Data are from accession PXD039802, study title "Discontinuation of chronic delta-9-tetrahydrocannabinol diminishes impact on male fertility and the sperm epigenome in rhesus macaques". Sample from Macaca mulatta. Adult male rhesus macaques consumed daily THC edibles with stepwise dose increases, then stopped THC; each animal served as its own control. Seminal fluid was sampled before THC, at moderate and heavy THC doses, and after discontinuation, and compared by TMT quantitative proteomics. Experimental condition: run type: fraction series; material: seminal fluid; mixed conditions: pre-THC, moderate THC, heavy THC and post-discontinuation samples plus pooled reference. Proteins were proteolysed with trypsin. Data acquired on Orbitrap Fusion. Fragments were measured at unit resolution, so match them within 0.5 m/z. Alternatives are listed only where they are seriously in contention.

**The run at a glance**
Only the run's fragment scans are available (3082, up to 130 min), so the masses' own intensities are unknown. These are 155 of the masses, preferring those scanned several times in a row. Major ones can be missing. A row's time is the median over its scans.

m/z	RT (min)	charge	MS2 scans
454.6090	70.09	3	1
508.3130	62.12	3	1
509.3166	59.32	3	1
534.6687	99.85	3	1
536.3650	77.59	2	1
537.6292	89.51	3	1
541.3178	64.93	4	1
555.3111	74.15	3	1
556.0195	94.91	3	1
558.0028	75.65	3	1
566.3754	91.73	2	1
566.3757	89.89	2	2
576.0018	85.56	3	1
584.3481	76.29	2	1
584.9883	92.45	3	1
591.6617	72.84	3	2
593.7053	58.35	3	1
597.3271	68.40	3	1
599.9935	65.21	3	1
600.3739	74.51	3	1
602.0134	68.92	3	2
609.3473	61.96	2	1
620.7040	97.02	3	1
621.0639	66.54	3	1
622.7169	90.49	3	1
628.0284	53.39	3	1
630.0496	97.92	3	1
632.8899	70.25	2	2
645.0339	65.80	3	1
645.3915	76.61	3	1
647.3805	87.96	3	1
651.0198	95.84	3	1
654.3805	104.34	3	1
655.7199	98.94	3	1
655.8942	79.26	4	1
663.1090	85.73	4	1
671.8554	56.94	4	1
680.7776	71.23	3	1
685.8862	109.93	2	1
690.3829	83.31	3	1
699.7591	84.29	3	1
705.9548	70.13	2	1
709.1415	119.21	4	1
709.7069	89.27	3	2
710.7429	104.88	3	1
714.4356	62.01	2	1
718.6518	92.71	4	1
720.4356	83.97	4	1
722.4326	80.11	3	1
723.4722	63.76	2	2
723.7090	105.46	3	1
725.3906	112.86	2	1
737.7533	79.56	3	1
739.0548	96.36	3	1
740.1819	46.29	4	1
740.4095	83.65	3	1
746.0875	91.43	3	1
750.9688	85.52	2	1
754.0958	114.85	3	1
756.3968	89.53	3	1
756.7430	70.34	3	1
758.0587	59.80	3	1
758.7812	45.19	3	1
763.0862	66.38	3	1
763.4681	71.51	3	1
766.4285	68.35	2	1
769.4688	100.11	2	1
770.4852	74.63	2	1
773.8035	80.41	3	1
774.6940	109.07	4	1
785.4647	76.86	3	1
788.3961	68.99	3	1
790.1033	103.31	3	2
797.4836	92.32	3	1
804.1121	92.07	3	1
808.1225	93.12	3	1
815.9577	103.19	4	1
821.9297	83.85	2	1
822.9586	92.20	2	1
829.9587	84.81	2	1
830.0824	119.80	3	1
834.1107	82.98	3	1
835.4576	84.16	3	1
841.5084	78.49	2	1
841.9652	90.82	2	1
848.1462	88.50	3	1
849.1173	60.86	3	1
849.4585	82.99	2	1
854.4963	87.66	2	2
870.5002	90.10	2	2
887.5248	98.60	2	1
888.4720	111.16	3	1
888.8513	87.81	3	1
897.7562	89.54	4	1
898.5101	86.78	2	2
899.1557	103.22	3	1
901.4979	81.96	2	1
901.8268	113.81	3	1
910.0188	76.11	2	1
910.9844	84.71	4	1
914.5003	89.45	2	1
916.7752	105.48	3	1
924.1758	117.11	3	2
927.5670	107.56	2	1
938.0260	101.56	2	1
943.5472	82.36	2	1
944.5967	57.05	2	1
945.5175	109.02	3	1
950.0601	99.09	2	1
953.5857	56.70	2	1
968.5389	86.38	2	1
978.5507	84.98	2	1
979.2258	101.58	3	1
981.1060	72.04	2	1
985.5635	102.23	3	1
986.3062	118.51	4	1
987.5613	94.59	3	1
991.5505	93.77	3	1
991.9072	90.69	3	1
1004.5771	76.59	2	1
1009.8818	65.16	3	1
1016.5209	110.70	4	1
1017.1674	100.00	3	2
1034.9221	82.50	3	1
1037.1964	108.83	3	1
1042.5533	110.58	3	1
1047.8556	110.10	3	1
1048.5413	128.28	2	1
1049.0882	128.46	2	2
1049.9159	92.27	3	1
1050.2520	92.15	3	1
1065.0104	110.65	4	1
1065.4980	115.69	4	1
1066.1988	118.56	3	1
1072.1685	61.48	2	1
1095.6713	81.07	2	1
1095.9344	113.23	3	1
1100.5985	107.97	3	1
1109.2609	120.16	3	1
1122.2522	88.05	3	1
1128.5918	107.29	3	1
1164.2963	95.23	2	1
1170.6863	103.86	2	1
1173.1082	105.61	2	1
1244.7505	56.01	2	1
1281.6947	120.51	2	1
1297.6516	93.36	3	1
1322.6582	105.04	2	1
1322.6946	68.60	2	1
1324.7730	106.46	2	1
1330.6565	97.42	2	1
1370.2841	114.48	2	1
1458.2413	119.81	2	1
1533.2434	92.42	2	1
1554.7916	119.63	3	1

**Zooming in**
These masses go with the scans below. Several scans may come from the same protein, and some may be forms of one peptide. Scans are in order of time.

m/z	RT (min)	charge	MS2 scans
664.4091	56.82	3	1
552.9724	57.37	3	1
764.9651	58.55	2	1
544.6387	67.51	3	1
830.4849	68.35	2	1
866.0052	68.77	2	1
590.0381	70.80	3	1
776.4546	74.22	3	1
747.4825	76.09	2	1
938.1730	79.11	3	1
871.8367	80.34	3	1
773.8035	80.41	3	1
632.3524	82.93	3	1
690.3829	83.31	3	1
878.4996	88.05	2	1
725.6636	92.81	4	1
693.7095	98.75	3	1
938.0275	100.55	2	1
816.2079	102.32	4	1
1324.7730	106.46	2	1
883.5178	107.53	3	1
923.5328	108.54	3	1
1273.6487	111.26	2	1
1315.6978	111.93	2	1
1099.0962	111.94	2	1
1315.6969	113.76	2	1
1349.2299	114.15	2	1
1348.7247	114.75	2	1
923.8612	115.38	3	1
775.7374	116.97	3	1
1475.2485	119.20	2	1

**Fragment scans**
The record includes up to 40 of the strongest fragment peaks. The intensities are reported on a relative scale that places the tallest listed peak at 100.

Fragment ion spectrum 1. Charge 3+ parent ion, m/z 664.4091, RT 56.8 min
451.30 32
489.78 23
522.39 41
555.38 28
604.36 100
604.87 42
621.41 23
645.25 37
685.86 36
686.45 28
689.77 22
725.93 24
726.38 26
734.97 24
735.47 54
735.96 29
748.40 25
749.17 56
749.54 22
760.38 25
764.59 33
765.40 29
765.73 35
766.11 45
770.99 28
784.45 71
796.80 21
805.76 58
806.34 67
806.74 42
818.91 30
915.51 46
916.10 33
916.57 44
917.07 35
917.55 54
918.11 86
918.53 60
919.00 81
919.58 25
Fragment annotation: 451.30 is y1+ +K(tmtpro), 522.39 is y2+ +A, 621.41 is y3+ +V, 784.45 is y4+ +Y, 489.78 is b3++ +(tmtpro)-K(tmtpro)QI, 604.36 is b5++ +ND, 685.86 is b6++ +Y, 735.47 is b7++ +V, 770.99 is b8++ +A, 726.38 is b7-H2O++
Assignment: (tmtpro)-K(tmtpro)QINDYVAK(tmtpro) 99%

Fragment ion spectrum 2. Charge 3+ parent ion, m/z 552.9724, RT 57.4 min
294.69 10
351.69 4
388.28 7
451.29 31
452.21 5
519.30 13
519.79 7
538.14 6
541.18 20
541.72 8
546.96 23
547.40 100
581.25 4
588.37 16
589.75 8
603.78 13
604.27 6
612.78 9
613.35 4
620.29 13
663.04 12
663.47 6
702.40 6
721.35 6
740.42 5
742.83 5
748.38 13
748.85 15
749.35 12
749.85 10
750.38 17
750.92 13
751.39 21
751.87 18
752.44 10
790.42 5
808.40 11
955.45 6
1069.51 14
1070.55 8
Fragment annotation: 451.29 is y1+ +K(tmtpro), 588.37 is y2+ +H, 294.69 is y2++, 702.40 is y3+ +N, 351.69 is y3++, 519.30 is y6++ +TSF, 620.29 is b2+ +(tmtpro)-WE, 721.35 is b3+ +T, 808.40 is b4+ +S, 955.45 is b5+ +F, 1069.51 is b6+ +N, 603.78 is b7++ +H, 790.42 is b4-H2O+, 547.40 is prec-H2O+++, 452.21 is y1+ iso1, 1070.55 is b6+ iso1
Assignment: (tmtpro)-WETSFNHK(tmtpro) 99%

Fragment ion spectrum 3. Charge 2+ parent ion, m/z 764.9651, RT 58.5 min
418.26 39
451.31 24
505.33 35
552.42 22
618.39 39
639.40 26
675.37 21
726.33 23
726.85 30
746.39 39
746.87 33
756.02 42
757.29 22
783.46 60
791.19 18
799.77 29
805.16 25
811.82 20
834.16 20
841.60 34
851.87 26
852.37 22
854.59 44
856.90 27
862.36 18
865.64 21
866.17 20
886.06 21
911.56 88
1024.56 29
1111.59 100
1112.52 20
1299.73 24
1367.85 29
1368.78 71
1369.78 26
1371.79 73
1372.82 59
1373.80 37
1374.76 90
Fragment annotation: 451.31 is y1+ +K(tmtpro), 552.42 is y2+ +T, 639.40 is y3+ +S, 726.33 is y4+ +S, 783.46 is y5+ +G, 854.59 is y6+ +A, 911.56 is y7+ +G, 1024.56 is y8+ +L, 1111.59 is y9+ +S, 418.26 is b1+ +(tmtpro)-L, 505.33 is b2+ +S, 618.39 is b3+ +L, 675.37 is b4+ +G, 746.39 is b5+ +A, 756.02 is prec-H2O++, 1112.52 is y9+ iso1
Assignment: (tmtpro)-LSLGAGSSTK(tmtpro) 99%

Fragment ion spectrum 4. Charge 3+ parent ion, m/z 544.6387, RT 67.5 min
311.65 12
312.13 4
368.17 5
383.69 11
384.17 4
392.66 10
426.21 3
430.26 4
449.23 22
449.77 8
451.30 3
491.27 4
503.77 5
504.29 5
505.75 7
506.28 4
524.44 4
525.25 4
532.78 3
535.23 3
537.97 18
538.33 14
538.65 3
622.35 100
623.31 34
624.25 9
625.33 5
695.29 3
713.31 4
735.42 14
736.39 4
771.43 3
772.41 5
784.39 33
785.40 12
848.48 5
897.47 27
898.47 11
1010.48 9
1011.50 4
Fragment annotation: 312.13 is y2+ +HR, 426.21 is y3+ +N, 525.25 is y4+ +V, 622.35 is y5+ +P, 311.65 is y5++, 735.42 is y6+ +L, 368.17 is y6++, 848.48 is y7+ +L, 713.31 is b3+ +(tmtpro)-FC(cam)T, 784.39 is b4+ +A, 392.66 is b4++, 897.47 is b5+ +L, 449.23 is b5++, 1010.48 is b6+ +L, 505.75 is b6++, 695.29 is b3-H2O+, 623.31 is y5+ iso1, 736.39 is y6+ iso1, 785.40 is b4+ iso1, 898.47 is b5+ iso1, 1011.50 is b6+ iso1
Assignment: (tmtpro)-FC(cam)TALLPVNHR 99%

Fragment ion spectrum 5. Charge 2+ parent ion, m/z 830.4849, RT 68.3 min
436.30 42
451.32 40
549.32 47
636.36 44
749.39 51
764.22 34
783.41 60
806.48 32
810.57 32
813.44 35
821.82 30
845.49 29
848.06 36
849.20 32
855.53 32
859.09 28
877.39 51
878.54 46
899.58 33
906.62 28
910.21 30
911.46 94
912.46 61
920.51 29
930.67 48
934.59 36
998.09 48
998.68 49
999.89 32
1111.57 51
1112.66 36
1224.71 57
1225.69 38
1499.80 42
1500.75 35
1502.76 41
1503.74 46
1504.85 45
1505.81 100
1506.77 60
Relative to scan 3, this peptide measures about 131.04 Da heavier. Shared peaks include that scan's y1+, y5+, y7+ and y9+. Moved by the same mass: that scan's b1+ to 549.32 (b2+ here), b2+ to 636.36 (b3+ here), b3+ to 749.39 (b4+ here), b4+ to 806.48 (b5+ here), b5+ to 877.39 (b6+ here).
Fragment annotation: 451.32 is y1+ +K(tmtpro), 783.41 is y5+, 911.46 is y7+ +GA, 1111.57 is y9+ +SL, 1224.71 is y10+ +L, 436.30 is b1+ +(tmtpro)-M, 549.32 is b2+ +L, 636.36 is b3+ +S, 749.39 is b4+ +L, 806.48 is b5+ +G, 877.39 is b6+ +A, 934.59 is b7+ +G, 906.62 is a7+, 821.82 is prec-H2O++, 912.46 is y7+ iso1, 1112.66 is y9+ iso1, 1225.69 is y10+ iso1
Assignment: (tmtpro)-MLSLGAGSSTK(tmtpro) 99%

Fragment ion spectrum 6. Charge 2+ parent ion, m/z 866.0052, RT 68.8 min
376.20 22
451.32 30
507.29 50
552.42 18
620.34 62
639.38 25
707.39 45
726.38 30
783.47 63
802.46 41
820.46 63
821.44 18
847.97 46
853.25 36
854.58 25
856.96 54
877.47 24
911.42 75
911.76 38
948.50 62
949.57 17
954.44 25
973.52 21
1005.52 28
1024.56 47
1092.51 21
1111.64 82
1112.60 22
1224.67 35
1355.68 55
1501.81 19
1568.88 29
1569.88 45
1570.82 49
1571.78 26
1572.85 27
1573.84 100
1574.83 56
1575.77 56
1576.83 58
Relative to scan 5, the neutral mass is about 71.04 Da heavier. Recurring here: that scan's y1+, y5+, y7+, y9+ and y10+. Moved by the same mass: scan 5's b1+ to 507.29 (b2+ here), b2+ to 620.34 (b3+ here), b3+ to 707.39 (b4+ here), b4+ to 820.46 (b5+ here), b5+ to 877.47 (b6+ here).
Fragment annotation: 451.32 is y1+ +K(tmtpro), 552.42 is y2+ +T, 639.38 is y3+ +S, 726.38 is y4+ +S, 783.47 is y5+ +G, 854.58 is y6+ +A, 911.42 is y7+ +G, 1024.56 is y8+ +L, 1111.64 is y9+ +S, 1224.67 is y10+ +L, 1355.68 is y11+ +M, 376.20 is b1+ +(tmtpro)-A, 507.29 is b2+ +M, 620.34 is b3+ +L, 707.39 is b4+ +S, 820.46 is b5+ +L, 877.47 is b6+ +G, 948.50 is b7+ +A, 1005.52 is b8+ +G, 1092.51 is b9+ +S, 802.46 is b5-H2O+, 856.96 is prec-H2O++, 821.44 is b5+ iso1, 949.57 is b7+ iso1, 1112.60 is y9+ iso1
Assignment: (tmtpro)-AMLSLGAGSSTK(tmtpro) 99%

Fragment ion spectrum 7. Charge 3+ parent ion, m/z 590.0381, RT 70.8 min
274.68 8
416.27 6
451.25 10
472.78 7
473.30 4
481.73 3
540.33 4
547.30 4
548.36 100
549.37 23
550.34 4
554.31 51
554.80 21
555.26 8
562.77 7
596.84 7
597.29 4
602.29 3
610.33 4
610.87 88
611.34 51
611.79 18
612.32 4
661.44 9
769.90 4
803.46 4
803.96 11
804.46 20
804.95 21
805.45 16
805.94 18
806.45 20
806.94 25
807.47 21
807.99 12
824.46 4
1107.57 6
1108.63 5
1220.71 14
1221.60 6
Fragment annotation: 451.25 is y1+ +K(tmtpro), 548.36 is y2+ +P, 274.68 is y2++, 661.44 is y3+ +L, 824.46 is y4+ +Y, 416.27 is b4++, 472.78 is b5++ +L, 1107.57 is b6+ +Y, 554.31 is b6++, 1220.71 is b7+ +L, 610.87 is b7++, 807.47 is y4-NH3+, 549.37 is y2+ iso1, 1108.63 is b6+ iso1, 1221.60 is b7+ iso1
Assignment: (tmtpro)-RQLELYLPK(tmtpro) 99%

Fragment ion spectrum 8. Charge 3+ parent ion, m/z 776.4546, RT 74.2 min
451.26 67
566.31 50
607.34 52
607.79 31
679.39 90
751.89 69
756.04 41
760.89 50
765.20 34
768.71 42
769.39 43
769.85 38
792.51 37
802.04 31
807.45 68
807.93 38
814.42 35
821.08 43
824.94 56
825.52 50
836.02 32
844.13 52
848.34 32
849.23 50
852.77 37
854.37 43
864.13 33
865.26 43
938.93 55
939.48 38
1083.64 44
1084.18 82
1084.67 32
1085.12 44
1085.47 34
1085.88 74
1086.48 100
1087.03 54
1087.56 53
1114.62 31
Fragment annotation: 451.26 is y1+ +K(tmtpro), 566.31 is y2+ +D, 679.39 is y3+ +L, 807.45 is y4+ +Q, 1114.62 is y7+ +GSY, 607.34 is b5++, 760.89 is b8++ +GSY, 824.94 is b9++ +Q, 938.93 is b11++ +LD
Assignment: (tmtpro)-K(tmtpro)FSIEGSYQLDK(tmtpro) 99%

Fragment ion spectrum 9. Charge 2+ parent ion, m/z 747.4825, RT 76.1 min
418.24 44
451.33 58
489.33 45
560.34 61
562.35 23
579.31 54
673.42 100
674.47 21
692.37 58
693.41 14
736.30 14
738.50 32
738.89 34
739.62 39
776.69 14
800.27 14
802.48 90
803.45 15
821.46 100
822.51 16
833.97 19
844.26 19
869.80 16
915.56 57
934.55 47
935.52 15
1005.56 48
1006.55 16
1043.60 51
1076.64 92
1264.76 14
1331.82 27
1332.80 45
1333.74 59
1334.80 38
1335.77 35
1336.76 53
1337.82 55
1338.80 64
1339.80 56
Fragment annotation: 451.33 is y1+ +K(tmtpro), 579.31 is y2+ +Q, 692.37 is y3+ +I, 821.46 is y4+ +E, 934.55 is y5+ +I, 1005.56 is y6+ +A, 1076.64 is y7+ +A, 418.24 is b1+ +(tmtpro)-L, 489.33 is b2+ +A, 560.34 is b3+ +A, 673.42 is b4+ +I, 802.48 is b5+ +E, 915.56 is b6+ +I, 1043.60 is b7+ +Q, 562.35 is y2-NH3+, 738.50 is prec-H2O++, 674.47 is b4+ iso1, 693.41 is y3+ iso1, 822.51 is y4+ iso1, 935.52 is y5+ iso1, 1006.55 is y6+ iso1
Assignment: (tmtpro)-LAAIEIQK(tmtpro) 99%

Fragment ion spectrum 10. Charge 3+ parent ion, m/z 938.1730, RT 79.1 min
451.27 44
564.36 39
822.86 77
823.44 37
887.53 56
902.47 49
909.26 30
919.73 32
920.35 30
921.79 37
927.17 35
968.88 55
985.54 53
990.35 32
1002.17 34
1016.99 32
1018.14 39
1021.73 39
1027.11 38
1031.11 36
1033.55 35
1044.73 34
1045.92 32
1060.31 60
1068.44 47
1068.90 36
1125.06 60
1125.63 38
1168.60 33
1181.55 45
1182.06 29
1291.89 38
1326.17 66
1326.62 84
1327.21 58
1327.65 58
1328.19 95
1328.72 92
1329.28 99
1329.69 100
Fragment annotation: 451.27 is y1+ +K(tmtpro), 564.36 is y2+ +L, 1168.60 is y7+, 822.86 is b10++, 887.53 is b11++ +E, 1068.44 is b14++ +AC(cam)M, 1125.06 is b15++ +L, 1181.55 is b16++ +L
Assignment: (tmtpro)-GFGAC(cam)TAQK(tmtpro)DEAC(cam)MLLK(tmtpro) 90%

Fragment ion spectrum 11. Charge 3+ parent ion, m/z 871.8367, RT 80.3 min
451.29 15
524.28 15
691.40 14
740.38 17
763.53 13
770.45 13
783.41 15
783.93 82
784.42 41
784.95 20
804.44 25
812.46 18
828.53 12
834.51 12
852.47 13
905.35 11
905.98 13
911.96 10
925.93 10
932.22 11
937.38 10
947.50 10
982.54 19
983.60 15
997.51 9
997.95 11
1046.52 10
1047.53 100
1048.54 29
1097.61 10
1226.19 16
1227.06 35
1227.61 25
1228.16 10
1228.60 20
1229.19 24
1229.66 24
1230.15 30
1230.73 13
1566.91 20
Fragment annotation: 451.29 is y1+ +K(tmtpro), 740.38 is y3+ +C(cam)E, 1047.53 is y6+ +PPL, 524.28 is y6++, 812.46 is y9++ +SGK(tmtpro), 905.98 is y10++ +W, 997.95 is y12++ +AI, 1097.61 is y14++ +TV, 691.40 is b4+, 804.44 is b5+ +I, 1566.91 is b9+, 783.93 is b9++, 937.38 is b12++ +PPL, 1048.54 is y6+ iso1
Assignment: (tmtpro)-DTVAIWSGK(tmtpro)PPLC(cam)EK(tmtpro) 99%

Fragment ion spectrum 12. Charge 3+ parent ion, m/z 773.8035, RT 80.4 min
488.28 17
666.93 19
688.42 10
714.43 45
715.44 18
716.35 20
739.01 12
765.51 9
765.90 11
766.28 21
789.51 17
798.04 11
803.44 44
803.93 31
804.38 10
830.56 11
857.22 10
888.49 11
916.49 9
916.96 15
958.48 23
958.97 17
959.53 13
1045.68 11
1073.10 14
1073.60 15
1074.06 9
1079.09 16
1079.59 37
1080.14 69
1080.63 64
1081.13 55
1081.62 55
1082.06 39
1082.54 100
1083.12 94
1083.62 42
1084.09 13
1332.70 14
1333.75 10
Fragment annotation: 488.28 is y4+, 714.43 is y6+ +PE, 1332.70 is y9+ +GK(tmtpro)E, 666.93 is y9++, 716.35 is y10++ +V, 766.28 is y11++ +V, 958.48 is y15++, 688.42 is b4+, 789.51 is b5+ +T, 888.49 is b6+ +V, 739.01 is b9++ +VGK(tmtpro), 803.44 is b10++ +E, 916.96 is b12++ +PE, 1073.60 is b15++ +SIL, 715.44 is y6+ iso1, 1333.75 is y9+ iso1
Assignment: (tmtpro)-VGNLTVVGK(tmtpro)EPESILR 99%

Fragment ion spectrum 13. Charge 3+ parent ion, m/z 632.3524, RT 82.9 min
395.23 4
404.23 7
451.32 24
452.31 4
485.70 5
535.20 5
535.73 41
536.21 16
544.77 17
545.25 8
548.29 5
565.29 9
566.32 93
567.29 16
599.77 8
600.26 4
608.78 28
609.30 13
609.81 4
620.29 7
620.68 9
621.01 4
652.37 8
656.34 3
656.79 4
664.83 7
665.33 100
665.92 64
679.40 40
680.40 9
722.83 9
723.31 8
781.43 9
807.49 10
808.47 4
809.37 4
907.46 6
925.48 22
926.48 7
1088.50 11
Compared with scan 8, this peptide measures about 432.31 Da lighter. Recurring here: scan 8's y1+, y2+, y3+ and y4+. Moved by the same mass, divided by the ion's charge: that scan's b8++ to 544.77 (b7++ here), b9++ to 608.78 (b8++ here).
Fragment annotation: 451.32 is y1+ +K(tmtpro), 566.32 is y2+ +D, 679.40 is y3+ +L, 807.49 is y4+ +Q, 404.23 is y4++, 485.70 is y5++ +Y, 452.31 is b1+ +(tmtpro)-F, 652.37 is b3+ +SI, 781.43 is b4+ +E, 925.48 is b6+ +GS, 1088.50 is b7+ +Y, 544.77 is b7++, 608.78 is b8++ +Q, 665.33 is b9++ +L, 548.29 is y2-H2O+, 907.46 is b6-H2O+, 535.73 is b7-H2O++, 599.77 is b8-H2O++, 656.34 is b9-H2O++, 722.83 is b10++ or y10++, 567.29 is y2+ iso1, 680.40 is y3+ iso1, 808.47 is y4+ iso1, 926.48 is b6+ iso1
Assignment: (tmtpro)-FSIEGSYQLDK(tmtpro) 99%

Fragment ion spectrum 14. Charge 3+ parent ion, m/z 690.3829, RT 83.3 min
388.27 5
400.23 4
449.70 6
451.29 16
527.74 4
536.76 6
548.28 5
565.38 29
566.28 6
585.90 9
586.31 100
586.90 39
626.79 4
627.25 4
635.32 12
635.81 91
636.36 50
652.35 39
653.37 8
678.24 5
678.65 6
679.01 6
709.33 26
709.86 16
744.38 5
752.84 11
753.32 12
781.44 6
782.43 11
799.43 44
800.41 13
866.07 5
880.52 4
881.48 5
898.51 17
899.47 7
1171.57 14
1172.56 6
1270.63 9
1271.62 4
Fragment annotation: 451.29 is y1+ +K(tmtpro), 565.38 is y2+ +N, 652.35 is y3+ +S, 799.43 is y4+ +F, 400.23 is y4++, 898.51 is y5+ +V, 449.70 is y5++, 536.76 is b6++, 1171.57 is b7+ +V, 586.31 is b7++, 1270.63 is b8+ +V, 635.81 is b8++, 709.33 is b9++ +F, 753.32 is b10++ +S, 548.28 is y2-NH3+, 635.32 is y3-NH3+, 781.44 is y4-H2O+, 782.43 is y4-NH3+, 880.52 is y5-H2O+, 881.48 is y5-NH3+, 527.74 is b6-H2O++, 626.79 is b8-H2O++, 566.28 is y2+ iso1, 653.37 is y3+ iso1, 800.41 is y4+ iso1, 899.47 is y5+ iso1, 1172.56 is b7+ iso1, 1271.62 is b8+ iso1
Assignment: (tmtpro)-YQFNTNVVFSNK(tmtpro) 90%

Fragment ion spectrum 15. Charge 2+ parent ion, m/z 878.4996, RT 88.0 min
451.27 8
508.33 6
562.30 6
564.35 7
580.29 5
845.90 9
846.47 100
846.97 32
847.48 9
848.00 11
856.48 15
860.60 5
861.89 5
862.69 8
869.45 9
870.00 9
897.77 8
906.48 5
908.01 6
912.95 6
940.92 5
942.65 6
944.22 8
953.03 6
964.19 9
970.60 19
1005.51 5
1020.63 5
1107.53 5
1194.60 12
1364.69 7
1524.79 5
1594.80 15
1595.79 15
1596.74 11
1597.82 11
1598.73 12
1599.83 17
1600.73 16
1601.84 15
Fragment annotation: 508.33 is y4+, 1020.63 is y10+, 1107.53 is y11+ +S, 1194.60 is y12+ +S, 1364.69 is y14+ +GL, 906.48 is b7+, 1005.51 is b8+ +V, 1524.79 is b13+, 869.45 is prec-H2O++
Assignment: (tmtpro)-SGLSSGLVTAALYGR 90%

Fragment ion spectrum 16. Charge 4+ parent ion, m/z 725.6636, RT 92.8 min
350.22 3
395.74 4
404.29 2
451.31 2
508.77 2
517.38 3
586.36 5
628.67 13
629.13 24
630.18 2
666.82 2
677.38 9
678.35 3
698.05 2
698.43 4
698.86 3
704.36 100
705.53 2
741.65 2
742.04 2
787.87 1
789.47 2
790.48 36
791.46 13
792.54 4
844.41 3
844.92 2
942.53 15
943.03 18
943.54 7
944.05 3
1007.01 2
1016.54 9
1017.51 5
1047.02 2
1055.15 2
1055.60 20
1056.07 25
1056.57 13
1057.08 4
Fragment annotation: 844.41 is y13++, 942.53 is y15++ +PV, 629.13 is y15+++, 1056.07 is y17++ +PE, 704.36 is y17+++, 404.29 is b1+ +(tmtpro)-V, 517.38 is b2+ +I, 677.38 is b3+ +C(cam), 790.48 is b4+ +L, 1016.54 is b6+ +PE, 678.35 is b3+ iso1, 791.46 is b4+ iso1, 1017.51 is b6+ iso1
Assignment: (tmtpro)-VIC(cam)LPEPVNLQASVTASHDLK(tmtpro) 99%

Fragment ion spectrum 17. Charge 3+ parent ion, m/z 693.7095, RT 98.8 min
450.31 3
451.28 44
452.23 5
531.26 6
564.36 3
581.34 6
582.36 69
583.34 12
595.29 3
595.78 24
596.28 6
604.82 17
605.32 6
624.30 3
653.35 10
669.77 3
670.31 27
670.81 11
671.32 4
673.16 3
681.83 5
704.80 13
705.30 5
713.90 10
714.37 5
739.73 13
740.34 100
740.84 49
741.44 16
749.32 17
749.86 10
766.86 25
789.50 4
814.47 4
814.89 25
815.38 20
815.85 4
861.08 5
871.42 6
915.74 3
Fragment annotation: 451.28 is y1+ +K(tmtpro), 582.36 is y2+ +M, 653.35 is y3+ +A, 740.34 is y4+ +S, 871.42 is y5+ +M, 681.83 is y9++, 531.26 is b7++, 604.82 is b8++ +F, 670.31 is b9++ +M, 713.90 is b10++ +S, 749.32 is b11++ +A, 814.89 is b12++ +M, 564.36 is y2-H2O+, 595.78 is b8-H2O++, 704.80 is b10-H2O++, 452.23 is y1+ iso1, 583.34 is y2+ iso1
Assignment: (tmtpro)-VVDVQDTFMSAMK(tmtpro) 99%

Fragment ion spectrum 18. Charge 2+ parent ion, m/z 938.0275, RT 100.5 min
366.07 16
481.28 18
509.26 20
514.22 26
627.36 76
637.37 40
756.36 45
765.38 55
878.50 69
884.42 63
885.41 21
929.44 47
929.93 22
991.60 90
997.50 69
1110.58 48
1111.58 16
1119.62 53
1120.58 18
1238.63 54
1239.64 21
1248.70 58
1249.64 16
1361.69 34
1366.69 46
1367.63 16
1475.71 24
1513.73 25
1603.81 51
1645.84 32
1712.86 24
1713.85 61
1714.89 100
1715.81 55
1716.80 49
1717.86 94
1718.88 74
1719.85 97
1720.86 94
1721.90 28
Fragment annotation: 514.22 is y4+, 627.36 is y5+ +L, 756.36 is y6+ +E, 884.42 is y7+ +Q, 997.50 is y8+ +L, 1110.58 is y9+ +L, 1238.63 is y10+ +Q, 1366.69 is y11+ +Q, 1513.73 is y12+ +F, 509.26 is b2+ +(tmtpro)-GF, 637.37 is b3+ +Q, 765.38 is b4+ +Q, 878.50 is b5+ +L, 991.60 is b6+ +L, 1119.62 is b7+ +Q, 1248.70 is b8+ +E, 1361.69 is b9+ +L, 1475.71 is b10+ +N, 1603.81 is b11+ +Q, 481.28 is a2+, 929.44 is prec-H2O++, 929.93 is prec-NH3++, 885.41 is y7+ iso1, 1111.58 is y9+ iso1, 1120.58 is b7+ iso1, 1239.64 is y10+ iso1, 1249.64 is b8+ iso1, 1367.63 is y11+ iso1
Assignment: (tmtpro)-GFQQLLQELNQPR 99%

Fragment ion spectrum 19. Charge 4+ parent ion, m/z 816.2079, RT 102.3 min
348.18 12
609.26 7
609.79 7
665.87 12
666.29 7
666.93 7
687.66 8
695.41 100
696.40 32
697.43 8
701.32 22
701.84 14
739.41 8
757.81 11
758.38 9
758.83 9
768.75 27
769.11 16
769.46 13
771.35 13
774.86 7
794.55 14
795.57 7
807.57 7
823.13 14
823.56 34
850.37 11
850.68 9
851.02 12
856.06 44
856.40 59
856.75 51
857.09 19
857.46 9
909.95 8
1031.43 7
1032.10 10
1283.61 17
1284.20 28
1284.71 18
Fragment annotation: 695.41 is y3+ +PFK(tmtpro), 348.18 is y3++, 794.55 is y4+ +V, 739.41 is b4+, 609.26 is b8++, 665.87 is b9++ +I, 701.32 is b10++ +A, 757.81 is b11++ +L, 1031.43 is b13++ +NK(tmtpro), 1283.61 is b17++, 696.40 is y3+ iso1, 795.57 is y4+ iso1
Assignment: (tmtpro)-GTIYDYEAIALNK(tmtpro)NEYVPFK(tmtpro) at M+1 30% / (tmtpro)-VGSFPASAVTLADAGGLPVTRPVHRGTPAR 10%
More than one peptide fits the precursor and some of the fragments.

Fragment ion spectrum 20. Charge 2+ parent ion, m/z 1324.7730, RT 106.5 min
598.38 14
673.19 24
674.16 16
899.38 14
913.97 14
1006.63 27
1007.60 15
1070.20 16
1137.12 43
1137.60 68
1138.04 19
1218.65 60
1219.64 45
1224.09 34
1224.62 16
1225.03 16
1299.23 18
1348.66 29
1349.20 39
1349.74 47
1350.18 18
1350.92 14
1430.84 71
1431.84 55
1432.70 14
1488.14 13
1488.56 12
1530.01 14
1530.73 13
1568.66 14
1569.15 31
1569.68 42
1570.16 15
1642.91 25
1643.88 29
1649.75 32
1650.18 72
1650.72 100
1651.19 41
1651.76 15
Fragment annotation: 598.38 is y2+ +FK(tmtpro), 1006.63 is y6+, 1430.84 is y10+, 1530.01 is y11+ +V, 1137.60 is y18++, 1218.65 is b9+, 1642.91 is b13+, 1007.60 is y6+ iso1, 1219.64 is b9+ iso1, 1431.84 is y10+ iso1, 1643.88 is b13+ iso1
Assignment: (tmtpro)-APPSVFSEVPQAQPVLVFK(tmtpro) 90%

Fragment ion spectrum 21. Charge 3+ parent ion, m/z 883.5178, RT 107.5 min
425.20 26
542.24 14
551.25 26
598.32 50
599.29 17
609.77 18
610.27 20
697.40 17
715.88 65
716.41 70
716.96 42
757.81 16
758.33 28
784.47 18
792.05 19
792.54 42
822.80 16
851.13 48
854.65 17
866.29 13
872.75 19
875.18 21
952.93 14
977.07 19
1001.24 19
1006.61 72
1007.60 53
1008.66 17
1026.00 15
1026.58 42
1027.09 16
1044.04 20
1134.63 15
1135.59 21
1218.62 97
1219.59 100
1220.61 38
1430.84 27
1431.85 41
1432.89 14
Same neutral mass as scan 20, at another charge. The peaks in common include scan 20's b9+, y2+, y6+ and y10+.
Fragment annotation: 598.32 is y2+ +FK(tmtpro), 697.40 is y3+ +V, 1006.61 is y6+ +PVL, 1134.63 is y7+ +Q, 1430.84 is y10+ +PQA, 716.41 is y10++, 1218.62 is b9+, 610.27 is b9++, 758.33 is b12++ +PQA, 1026.00 is b17++, 792.54 is y4-H2O+, 542.24 is a3+, 599.29 is y2+ iso1, 1007.60 is y6+ iso1
Assignment: (tmtpro)-APPSVFSEVPQAQPVLVFK(tmtpro) 90%

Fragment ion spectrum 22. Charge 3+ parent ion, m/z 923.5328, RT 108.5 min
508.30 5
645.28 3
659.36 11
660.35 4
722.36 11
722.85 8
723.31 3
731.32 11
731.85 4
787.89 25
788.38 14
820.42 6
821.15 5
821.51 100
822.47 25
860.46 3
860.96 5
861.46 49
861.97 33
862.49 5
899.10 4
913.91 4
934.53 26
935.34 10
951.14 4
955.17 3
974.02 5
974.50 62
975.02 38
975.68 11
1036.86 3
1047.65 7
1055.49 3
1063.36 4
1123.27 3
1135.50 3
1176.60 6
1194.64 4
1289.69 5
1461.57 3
Fragment annotation: 508.30 is y2+ +GK(tmtpro), 821.51 is y5+ +PSE, 934.53 is y6+ +L, 1194.64 is y8+ +FI, 1055.49 is y17++, 659.36 is b4+, 1289.69 is b10+, 787.89 is b13++ +TAL, 974.50 is b16++ +FIL, 1176.60 is y8-H2O+, 722.36 is b12-H2O++, 731.32 is b12++ or y11-H2O++, 861.46 is y14++ or b14++, 660.35 is b4+ iso1, 822.47 is y5+ iso1, 935.34 is y6+ iso1
Assignment: (tmtpro)-VVGVPYQGNATALFILPSEGK(tmtpro) 90%

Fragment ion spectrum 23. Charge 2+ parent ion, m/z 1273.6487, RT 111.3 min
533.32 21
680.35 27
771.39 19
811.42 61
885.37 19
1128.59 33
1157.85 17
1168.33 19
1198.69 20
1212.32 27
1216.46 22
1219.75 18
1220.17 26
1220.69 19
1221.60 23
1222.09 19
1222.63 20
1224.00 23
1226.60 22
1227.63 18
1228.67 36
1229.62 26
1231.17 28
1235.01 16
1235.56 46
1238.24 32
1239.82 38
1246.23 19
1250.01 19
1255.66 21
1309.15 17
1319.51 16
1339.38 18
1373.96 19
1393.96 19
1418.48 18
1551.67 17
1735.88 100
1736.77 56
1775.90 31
Fragment annotation: 771.39 is y6+, 885.37 is y7+ +N, 1128.59 is y9+ +GW, 1227.63 is y10+ +V, 1551.67 is y13+ +PQV, 1735.88 is y15+ +PS, 533.32 is b2+ +(tmtpro)-LD, 680.35 is b3+ +F, 811.42 is b4+ +M, 1220.69 is b8+, 1775.90 is b13+, 1736.77 is y15+ iso1
Assignment: (tmtpro)-LDFMPSPQVVGWNPC(cam)LEPR 99%

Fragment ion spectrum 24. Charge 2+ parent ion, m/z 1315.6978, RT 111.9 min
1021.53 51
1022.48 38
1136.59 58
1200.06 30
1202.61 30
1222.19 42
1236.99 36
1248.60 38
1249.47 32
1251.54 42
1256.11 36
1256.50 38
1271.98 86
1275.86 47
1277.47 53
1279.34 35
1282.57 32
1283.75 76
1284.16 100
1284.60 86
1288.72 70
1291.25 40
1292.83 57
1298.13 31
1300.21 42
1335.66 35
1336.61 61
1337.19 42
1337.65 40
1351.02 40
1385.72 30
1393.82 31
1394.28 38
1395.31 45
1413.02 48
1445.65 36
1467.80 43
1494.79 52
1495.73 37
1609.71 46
Fragment annotation: 1021.53 is y5+, 1136.59 is y6+ +N(deam), 1248.60 is b9+, 1494.79 is b11+ +M(ox)V, 1609.71 is b12+ +N(deam), 1022.48 is y5+ iso1, 1249.47 is b9+ iso1, 1495.73 is b11+ iso1
Assignment: (tmtpro)-NLDSNAVMVM(ox)VN(deam)YIFFK(tmtpro) 15% / (tmtpro)-NLDSNAVM(ox)VMVN(deam)YIFFK(tmtpro) 10%
These differ only in where the modification sits.

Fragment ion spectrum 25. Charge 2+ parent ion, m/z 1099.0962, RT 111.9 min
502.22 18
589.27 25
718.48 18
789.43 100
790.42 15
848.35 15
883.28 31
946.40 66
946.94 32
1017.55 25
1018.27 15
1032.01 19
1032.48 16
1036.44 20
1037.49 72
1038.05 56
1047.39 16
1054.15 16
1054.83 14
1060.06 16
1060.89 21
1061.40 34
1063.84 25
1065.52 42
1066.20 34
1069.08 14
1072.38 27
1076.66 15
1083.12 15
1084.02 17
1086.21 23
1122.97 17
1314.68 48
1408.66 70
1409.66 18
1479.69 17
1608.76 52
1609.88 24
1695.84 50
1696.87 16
Fragment annotation: 502.22 is y5+, 589.27 is y6+ +S, 883.28 is y8+ +FF, 1408.66 is y13+, 1479.69 is y14+ +A, 718.48 is b5+, 789.43 is b6+ +A, 1314.68 is b11+, 1608.76 is b13+ +FF, 1695.84 is b14+ +S, 790.42 is b6+ iso1, 1409.66 is y13+ iso1, 1609.88 is b13+ iso1, 1696.87 is b14+ iso1
Assignment: (tmtpro)-ALASAAPSQNVFFSPVSIS 90%

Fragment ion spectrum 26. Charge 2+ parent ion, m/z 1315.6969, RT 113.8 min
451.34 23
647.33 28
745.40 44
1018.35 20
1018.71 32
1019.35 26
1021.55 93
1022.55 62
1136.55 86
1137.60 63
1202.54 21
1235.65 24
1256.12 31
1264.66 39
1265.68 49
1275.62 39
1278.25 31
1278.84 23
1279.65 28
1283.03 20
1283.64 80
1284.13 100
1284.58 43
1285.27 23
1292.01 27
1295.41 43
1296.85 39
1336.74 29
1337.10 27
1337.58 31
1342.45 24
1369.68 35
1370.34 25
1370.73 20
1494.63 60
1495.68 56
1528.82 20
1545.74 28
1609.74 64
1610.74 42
Fragment annotation: 451.34 is y1+ +K(tmtpro), 745.40 is y3+ +FF, 1021.55 is y5+ +YI, 1136.55 is y6+ +N(deam), 1235.65 is y7+ +V, 647.33 is b3+ +(tmtpro)-NLD, 1018.35 is b7+, 1264.66 is b9+ +M(ox)V, 1494.63 is b11+ +MV, 1609.74 is b12+ +N(deam), 1022.55 is y5+ iso1, 1137.60 is y6+ iso1, 1495.68 is b11+ iso1, 1610.74 is b12+ iso1
Assignment: (tmtpro)-NLDSNAVM(ox)VMVN(deam)YIFFK(tmtpro) 95%

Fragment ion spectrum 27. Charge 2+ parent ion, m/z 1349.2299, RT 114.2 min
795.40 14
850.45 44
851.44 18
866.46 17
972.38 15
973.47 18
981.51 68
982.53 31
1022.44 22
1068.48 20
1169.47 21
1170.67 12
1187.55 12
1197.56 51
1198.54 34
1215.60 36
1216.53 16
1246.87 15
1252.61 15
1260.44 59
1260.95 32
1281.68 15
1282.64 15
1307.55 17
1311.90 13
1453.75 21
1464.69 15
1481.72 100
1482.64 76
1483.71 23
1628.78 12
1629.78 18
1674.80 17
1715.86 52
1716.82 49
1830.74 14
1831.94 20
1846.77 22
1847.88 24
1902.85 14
Fragment annotation: -
Assignment: unidentified

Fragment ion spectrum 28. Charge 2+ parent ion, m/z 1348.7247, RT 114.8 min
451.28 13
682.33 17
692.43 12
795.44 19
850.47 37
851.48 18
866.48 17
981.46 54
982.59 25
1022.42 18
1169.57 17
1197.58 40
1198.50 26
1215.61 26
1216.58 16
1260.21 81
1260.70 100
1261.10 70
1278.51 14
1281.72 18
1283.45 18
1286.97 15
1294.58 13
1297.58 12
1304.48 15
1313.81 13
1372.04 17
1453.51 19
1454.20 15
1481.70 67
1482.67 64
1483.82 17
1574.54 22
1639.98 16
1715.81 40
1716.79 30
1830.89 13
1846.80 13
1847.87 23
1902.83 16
Fragment annotation: 451.28 is y1+ +K(tmtpro), 692.43 is y4+ +GAL, 850.47 is y6+ +SA, 1022.42 is y8+ +GD, 1169.57 is y9+ +F, 1481.70 is y12+ +PTN, 1715.81 is y14+ +SF, 1830.89 is y15+ +D, 682.33 is b3+ +(tmtpro)-TLY, 795.44 is b4+ +L, 866.48 is b5+ +A, 981.46 is b6+ +D, 1215.61 is b8+ +SF, 1846.80 is b14+, 1197.58 is b8-H2O+, 1294.58 is b9-H2O+, 851.48 is y6+ iso1, 982.59 is b6+ iso1, 1198.50 is b8-H2O+ iso1, 1216.58 is b8+ iso1, 1482.67 is y12+ iso1, 1716.79 is y14+ iso1
Assignment: (tmtpro)-TLYLADSFPTNFGDSAGALK(tmtpro) 99%

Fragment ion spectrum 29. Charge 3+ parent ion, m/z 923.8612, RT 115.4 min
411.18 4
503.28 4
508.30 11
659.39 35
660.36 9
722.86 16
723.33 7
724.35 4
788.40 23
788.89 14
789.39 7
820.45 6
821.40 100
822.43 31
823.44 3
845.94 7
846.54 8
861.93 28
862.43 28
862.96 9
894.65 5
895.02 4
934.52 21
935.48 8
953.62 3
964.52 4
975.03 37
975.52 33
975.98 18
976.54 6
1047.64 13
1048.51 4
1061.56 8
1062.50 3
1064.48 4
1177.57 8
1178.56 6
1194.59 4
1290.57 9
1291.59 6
Against scan 22, this peptide measures about 0.99 Da heavier. Recurring here: scan 22's b4+, y2+, y5+, y6+ and y8+.
Fragment annotation: 508.30 is y2+ +GK(tmtpro), 821.40 is y5+ +PSE, 411.18 is y5++, 934.52 is y6+ +L, 1047.64 is y7+ +I, 1194.59 is y8+ +F, 503.28 is b2+ +(tmtpro)-VV, 659.39 is b4+ +GV, 1290.57 is b10+, 788.40 is b13++ +TAL, 862.43 is b14++ +F, 975.03 is b16++ +IL, 1177.57 is y8-NH3+, 722.86 is b12-H2O++, 660.36 is b4+ iso1, 822.43 is y5+ iso1, 935.48 is y6+ iso1, 1178.56 is y8-NH3+ iso1, 1291.59 is b10+ iso1
Assignment: (tmtpro)-VVGVPYQ(deam)GNATALFILPSEGK(tmtpro) 60% / (tmtpro)-VVGVPYQGN(deam)ATALFILPSEGK(tmtpro) 30%
These differ only in where the modification sits.

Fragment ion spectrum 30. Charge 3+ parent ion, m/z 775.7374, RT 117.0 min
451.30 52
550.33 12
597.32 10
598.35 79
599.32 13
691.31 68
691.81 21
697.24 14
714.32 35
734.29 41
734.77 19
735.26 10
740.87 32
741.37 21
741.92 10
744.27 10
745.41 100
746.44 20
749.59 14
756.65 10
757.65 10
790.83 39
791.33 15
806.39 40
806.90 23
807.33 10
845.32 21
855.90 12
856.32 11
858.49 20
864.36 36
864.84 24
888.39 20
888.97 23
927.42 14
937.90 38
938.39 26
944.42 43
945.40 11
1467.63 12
Fragment annotation: 451.30 is y1+ +K(tmtpro), 598.35 is y2+ +F, 745.41 is y3+ +F, 858.49 is y4+ +I, 691.31 is y8++, 740.87 is y9++ +V, 806.39 is y10++ +M, 714.32 is b7+, 845.32 is b8+ +M, 944.42 is b9+ +V, 1467.63 is b13+, 734.29 is b13++, 790.83 is b14++ +I, 864.36 is b15++ +F, 937.90 is b16++ +F, 597.32 is b6-H2O+, 697.24 is b7-NH3+, 927.42 is b9-NH3+, 599.32 is y2+ iso1, 746.44 is y3+ iso1, 945.40 is b9+ iso1
Assignment: NLDSNAVMVM(ox)VNYIFFK(tmtpro) 99%

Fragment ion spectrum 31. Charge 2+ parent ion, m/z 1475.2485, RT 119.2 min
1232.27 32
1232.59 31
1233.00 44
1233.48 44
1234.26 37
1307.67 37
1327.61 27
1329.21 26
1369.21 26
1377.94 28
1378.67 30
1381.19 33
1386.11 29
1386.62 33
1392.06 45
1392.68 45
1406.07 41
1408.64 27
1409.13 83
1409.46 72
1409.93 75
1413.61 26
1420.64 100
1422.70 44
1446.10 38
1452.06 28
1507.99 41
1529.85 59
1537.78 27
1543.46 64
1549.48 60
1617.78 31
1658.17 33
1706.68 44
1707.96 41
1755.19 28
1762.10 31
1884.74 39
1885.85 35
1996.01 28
Fragment annotation: 1529.85 is y13+, 1884.74 is y17+, 1307.67 is b10+, 1420.64 is b11+ +L, 1996.01 is b16+, 1885.85 is y17+ iso1
Assignment: (tmtpro)-DGFQLSLGNALFTDLVVDVQDTFM 60%

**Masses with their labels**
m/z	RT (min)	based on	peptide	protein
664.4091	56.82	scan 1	(tmtpro)-K(tmtpro)QINDYVAK(tmtpro)	SERPINA5
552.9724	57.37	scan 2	(tmtpro)-WETSFNHK(tmtpro)	SERPINA5
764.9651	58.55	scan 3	(tmtpro)-LSLGAGSSTK(tmtpro)	SERPINA5
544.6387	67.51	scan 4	(tmtpro)-FC(cam)TALLPVNHR	PLA1A
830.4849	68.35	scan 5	(tmtpro)-MLSLGAGSSTK(tmtpro)	SERPINA5
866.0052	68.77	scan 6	(tmtpro)-AMLSLGAGSSTK(tmtpro)	SERPINA5
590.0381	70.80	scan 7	(tmtpro)-RQLELYLPK(tmtpro)	SERPINA5
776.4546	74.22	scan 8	(tmtpro)-K(tmtpro)FSIEGSYQLDK(tmtpro)	SERPINA5
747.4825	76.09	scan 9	(tmtpro)-LAAIEIQK(tmtpro)	BTD
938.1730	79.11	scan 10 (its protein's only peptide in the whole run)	(tmtpro)-GFGAC(cam)TAQK(tmtpro)DEAC(cam)MLLK(tmtpro)	PATE3 (rests on one peptide)
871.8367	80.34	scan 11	(tmtpro)-DTVAIWSGK(tmtpro)PPLC(cam)EK(tmtpro)	Membrane cofactor protein (G7MEP5)
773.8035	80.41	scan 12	(tmtpro)-VGNLTVVGK(tmtpro)EPESILR	GOT1
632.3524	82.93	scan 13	(tmtpro)-FSIEGSYQLDK(tmtpro)	SERPINA5
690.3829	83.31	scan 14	(tmtpro)-YQFNTNVVFSNK(tmtpro)	BTD
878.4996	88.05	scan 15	(tmtpro)-SGLSSGLVTAALYGR	BTD
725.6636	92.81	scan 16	(tmtpro)-VIC(cam)LPEPVNLQASVTASHDLK(tmtpro)	PLA1A
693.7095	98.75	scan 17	(tmtpro)-VVDVQDTFMSAMK(tmtpro)	SERPINA5
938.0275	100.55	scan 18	(tmtpro)-GFQQLLQELNQPR	SERPINA5
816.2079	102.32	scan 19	(tmtpro)-GTIYDYEAIALNK(tmtpro)NEYVPFK(tmtpro) at M+1 (only a guess)	GPX5, if the peptide is right
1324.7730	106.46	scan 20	(tmtpro)-APPSVFSEVPQAQPVLVFK(tmtpro)	GOT1
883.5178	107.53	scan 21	(tmtpro)-APPSVFSEVPQAQPVLVFK(tmtpro)	GOT1
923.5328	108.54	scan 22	(tmtpro)-VVGVPYQGNATALFILPSEGK(tmtpro)	SERPINA5
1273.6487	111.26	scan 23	(tmtpro)-LDFMPSPQVVGWNPC(cam)LEPR	BTD
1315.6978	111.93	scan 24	(tmtpro)-NLDSNAVMVM(ox)VN(deam)YIFFK(tmtpro) (only a guess)	SERPINA5, if the peptide is right
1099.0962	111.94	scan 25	(tmtpro)-ALASAAPSQNVFFSPVSIS	SERPINA5
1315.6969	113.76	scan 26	(tmtpro)-NLDSNAVM(ox)VMVN(deam)YIFFK(tmtpro)	SERPINA5
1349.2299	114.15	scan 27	unassigned	-
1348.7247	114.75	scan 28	(tmtpro)-TLYLADSFPTNFGDSAGALK(tmtpro)	SERPINA5
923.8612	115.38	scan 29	(tmtpro)-VVGVPYQ(deam)GNATALFILPSEGK(tmtpro) (site uncertain)	SERPINA5
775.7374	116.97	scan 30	NLDSNAVMVM(ox)VNYIFFK(tmtpro)	SERPINA5
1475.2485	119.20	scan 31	(tmtpro)-DGFQLSLGNALFTDLVVDVQDTFM (uncertain)	SERPINA5, if the peptide is right

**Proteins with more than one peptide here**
- Scans 1, 2, 3, 5, 6, 7, 8, 13, 17, 18, 22, 25, 26, 28, 29 and 30: 14 peptides of Serpin family A member 5 (SERPINA5, A0A5F8AF89). These scans cover residues 158-176, 180-191, 213-225, 241-281, 293-309, 312-319, 357-377 and 400-419 of its 1039 residues. Scans 24 and 31 may belong here too.
- Scans 4 and 16: 2 peptides of Phospholipase A1 member A (PLA1A, F6REC7). These scans cover residues 461-471 and 474-494 of its 498 residues.
- Scans 9, 14, 15 and 23: 4 peptides of Biotinidase (BTD, A0A1D5Q9Y5). These scans cover residues 159-177, 222-233, 309-316 and 554-568 of its 573 residues.
- Scans 12, 20 and 21: 2 peptides of Aspartate aminotransferase (GOT1, H9EVG6). These scans cover residues 2-20 and 268-283 of its 413 residues.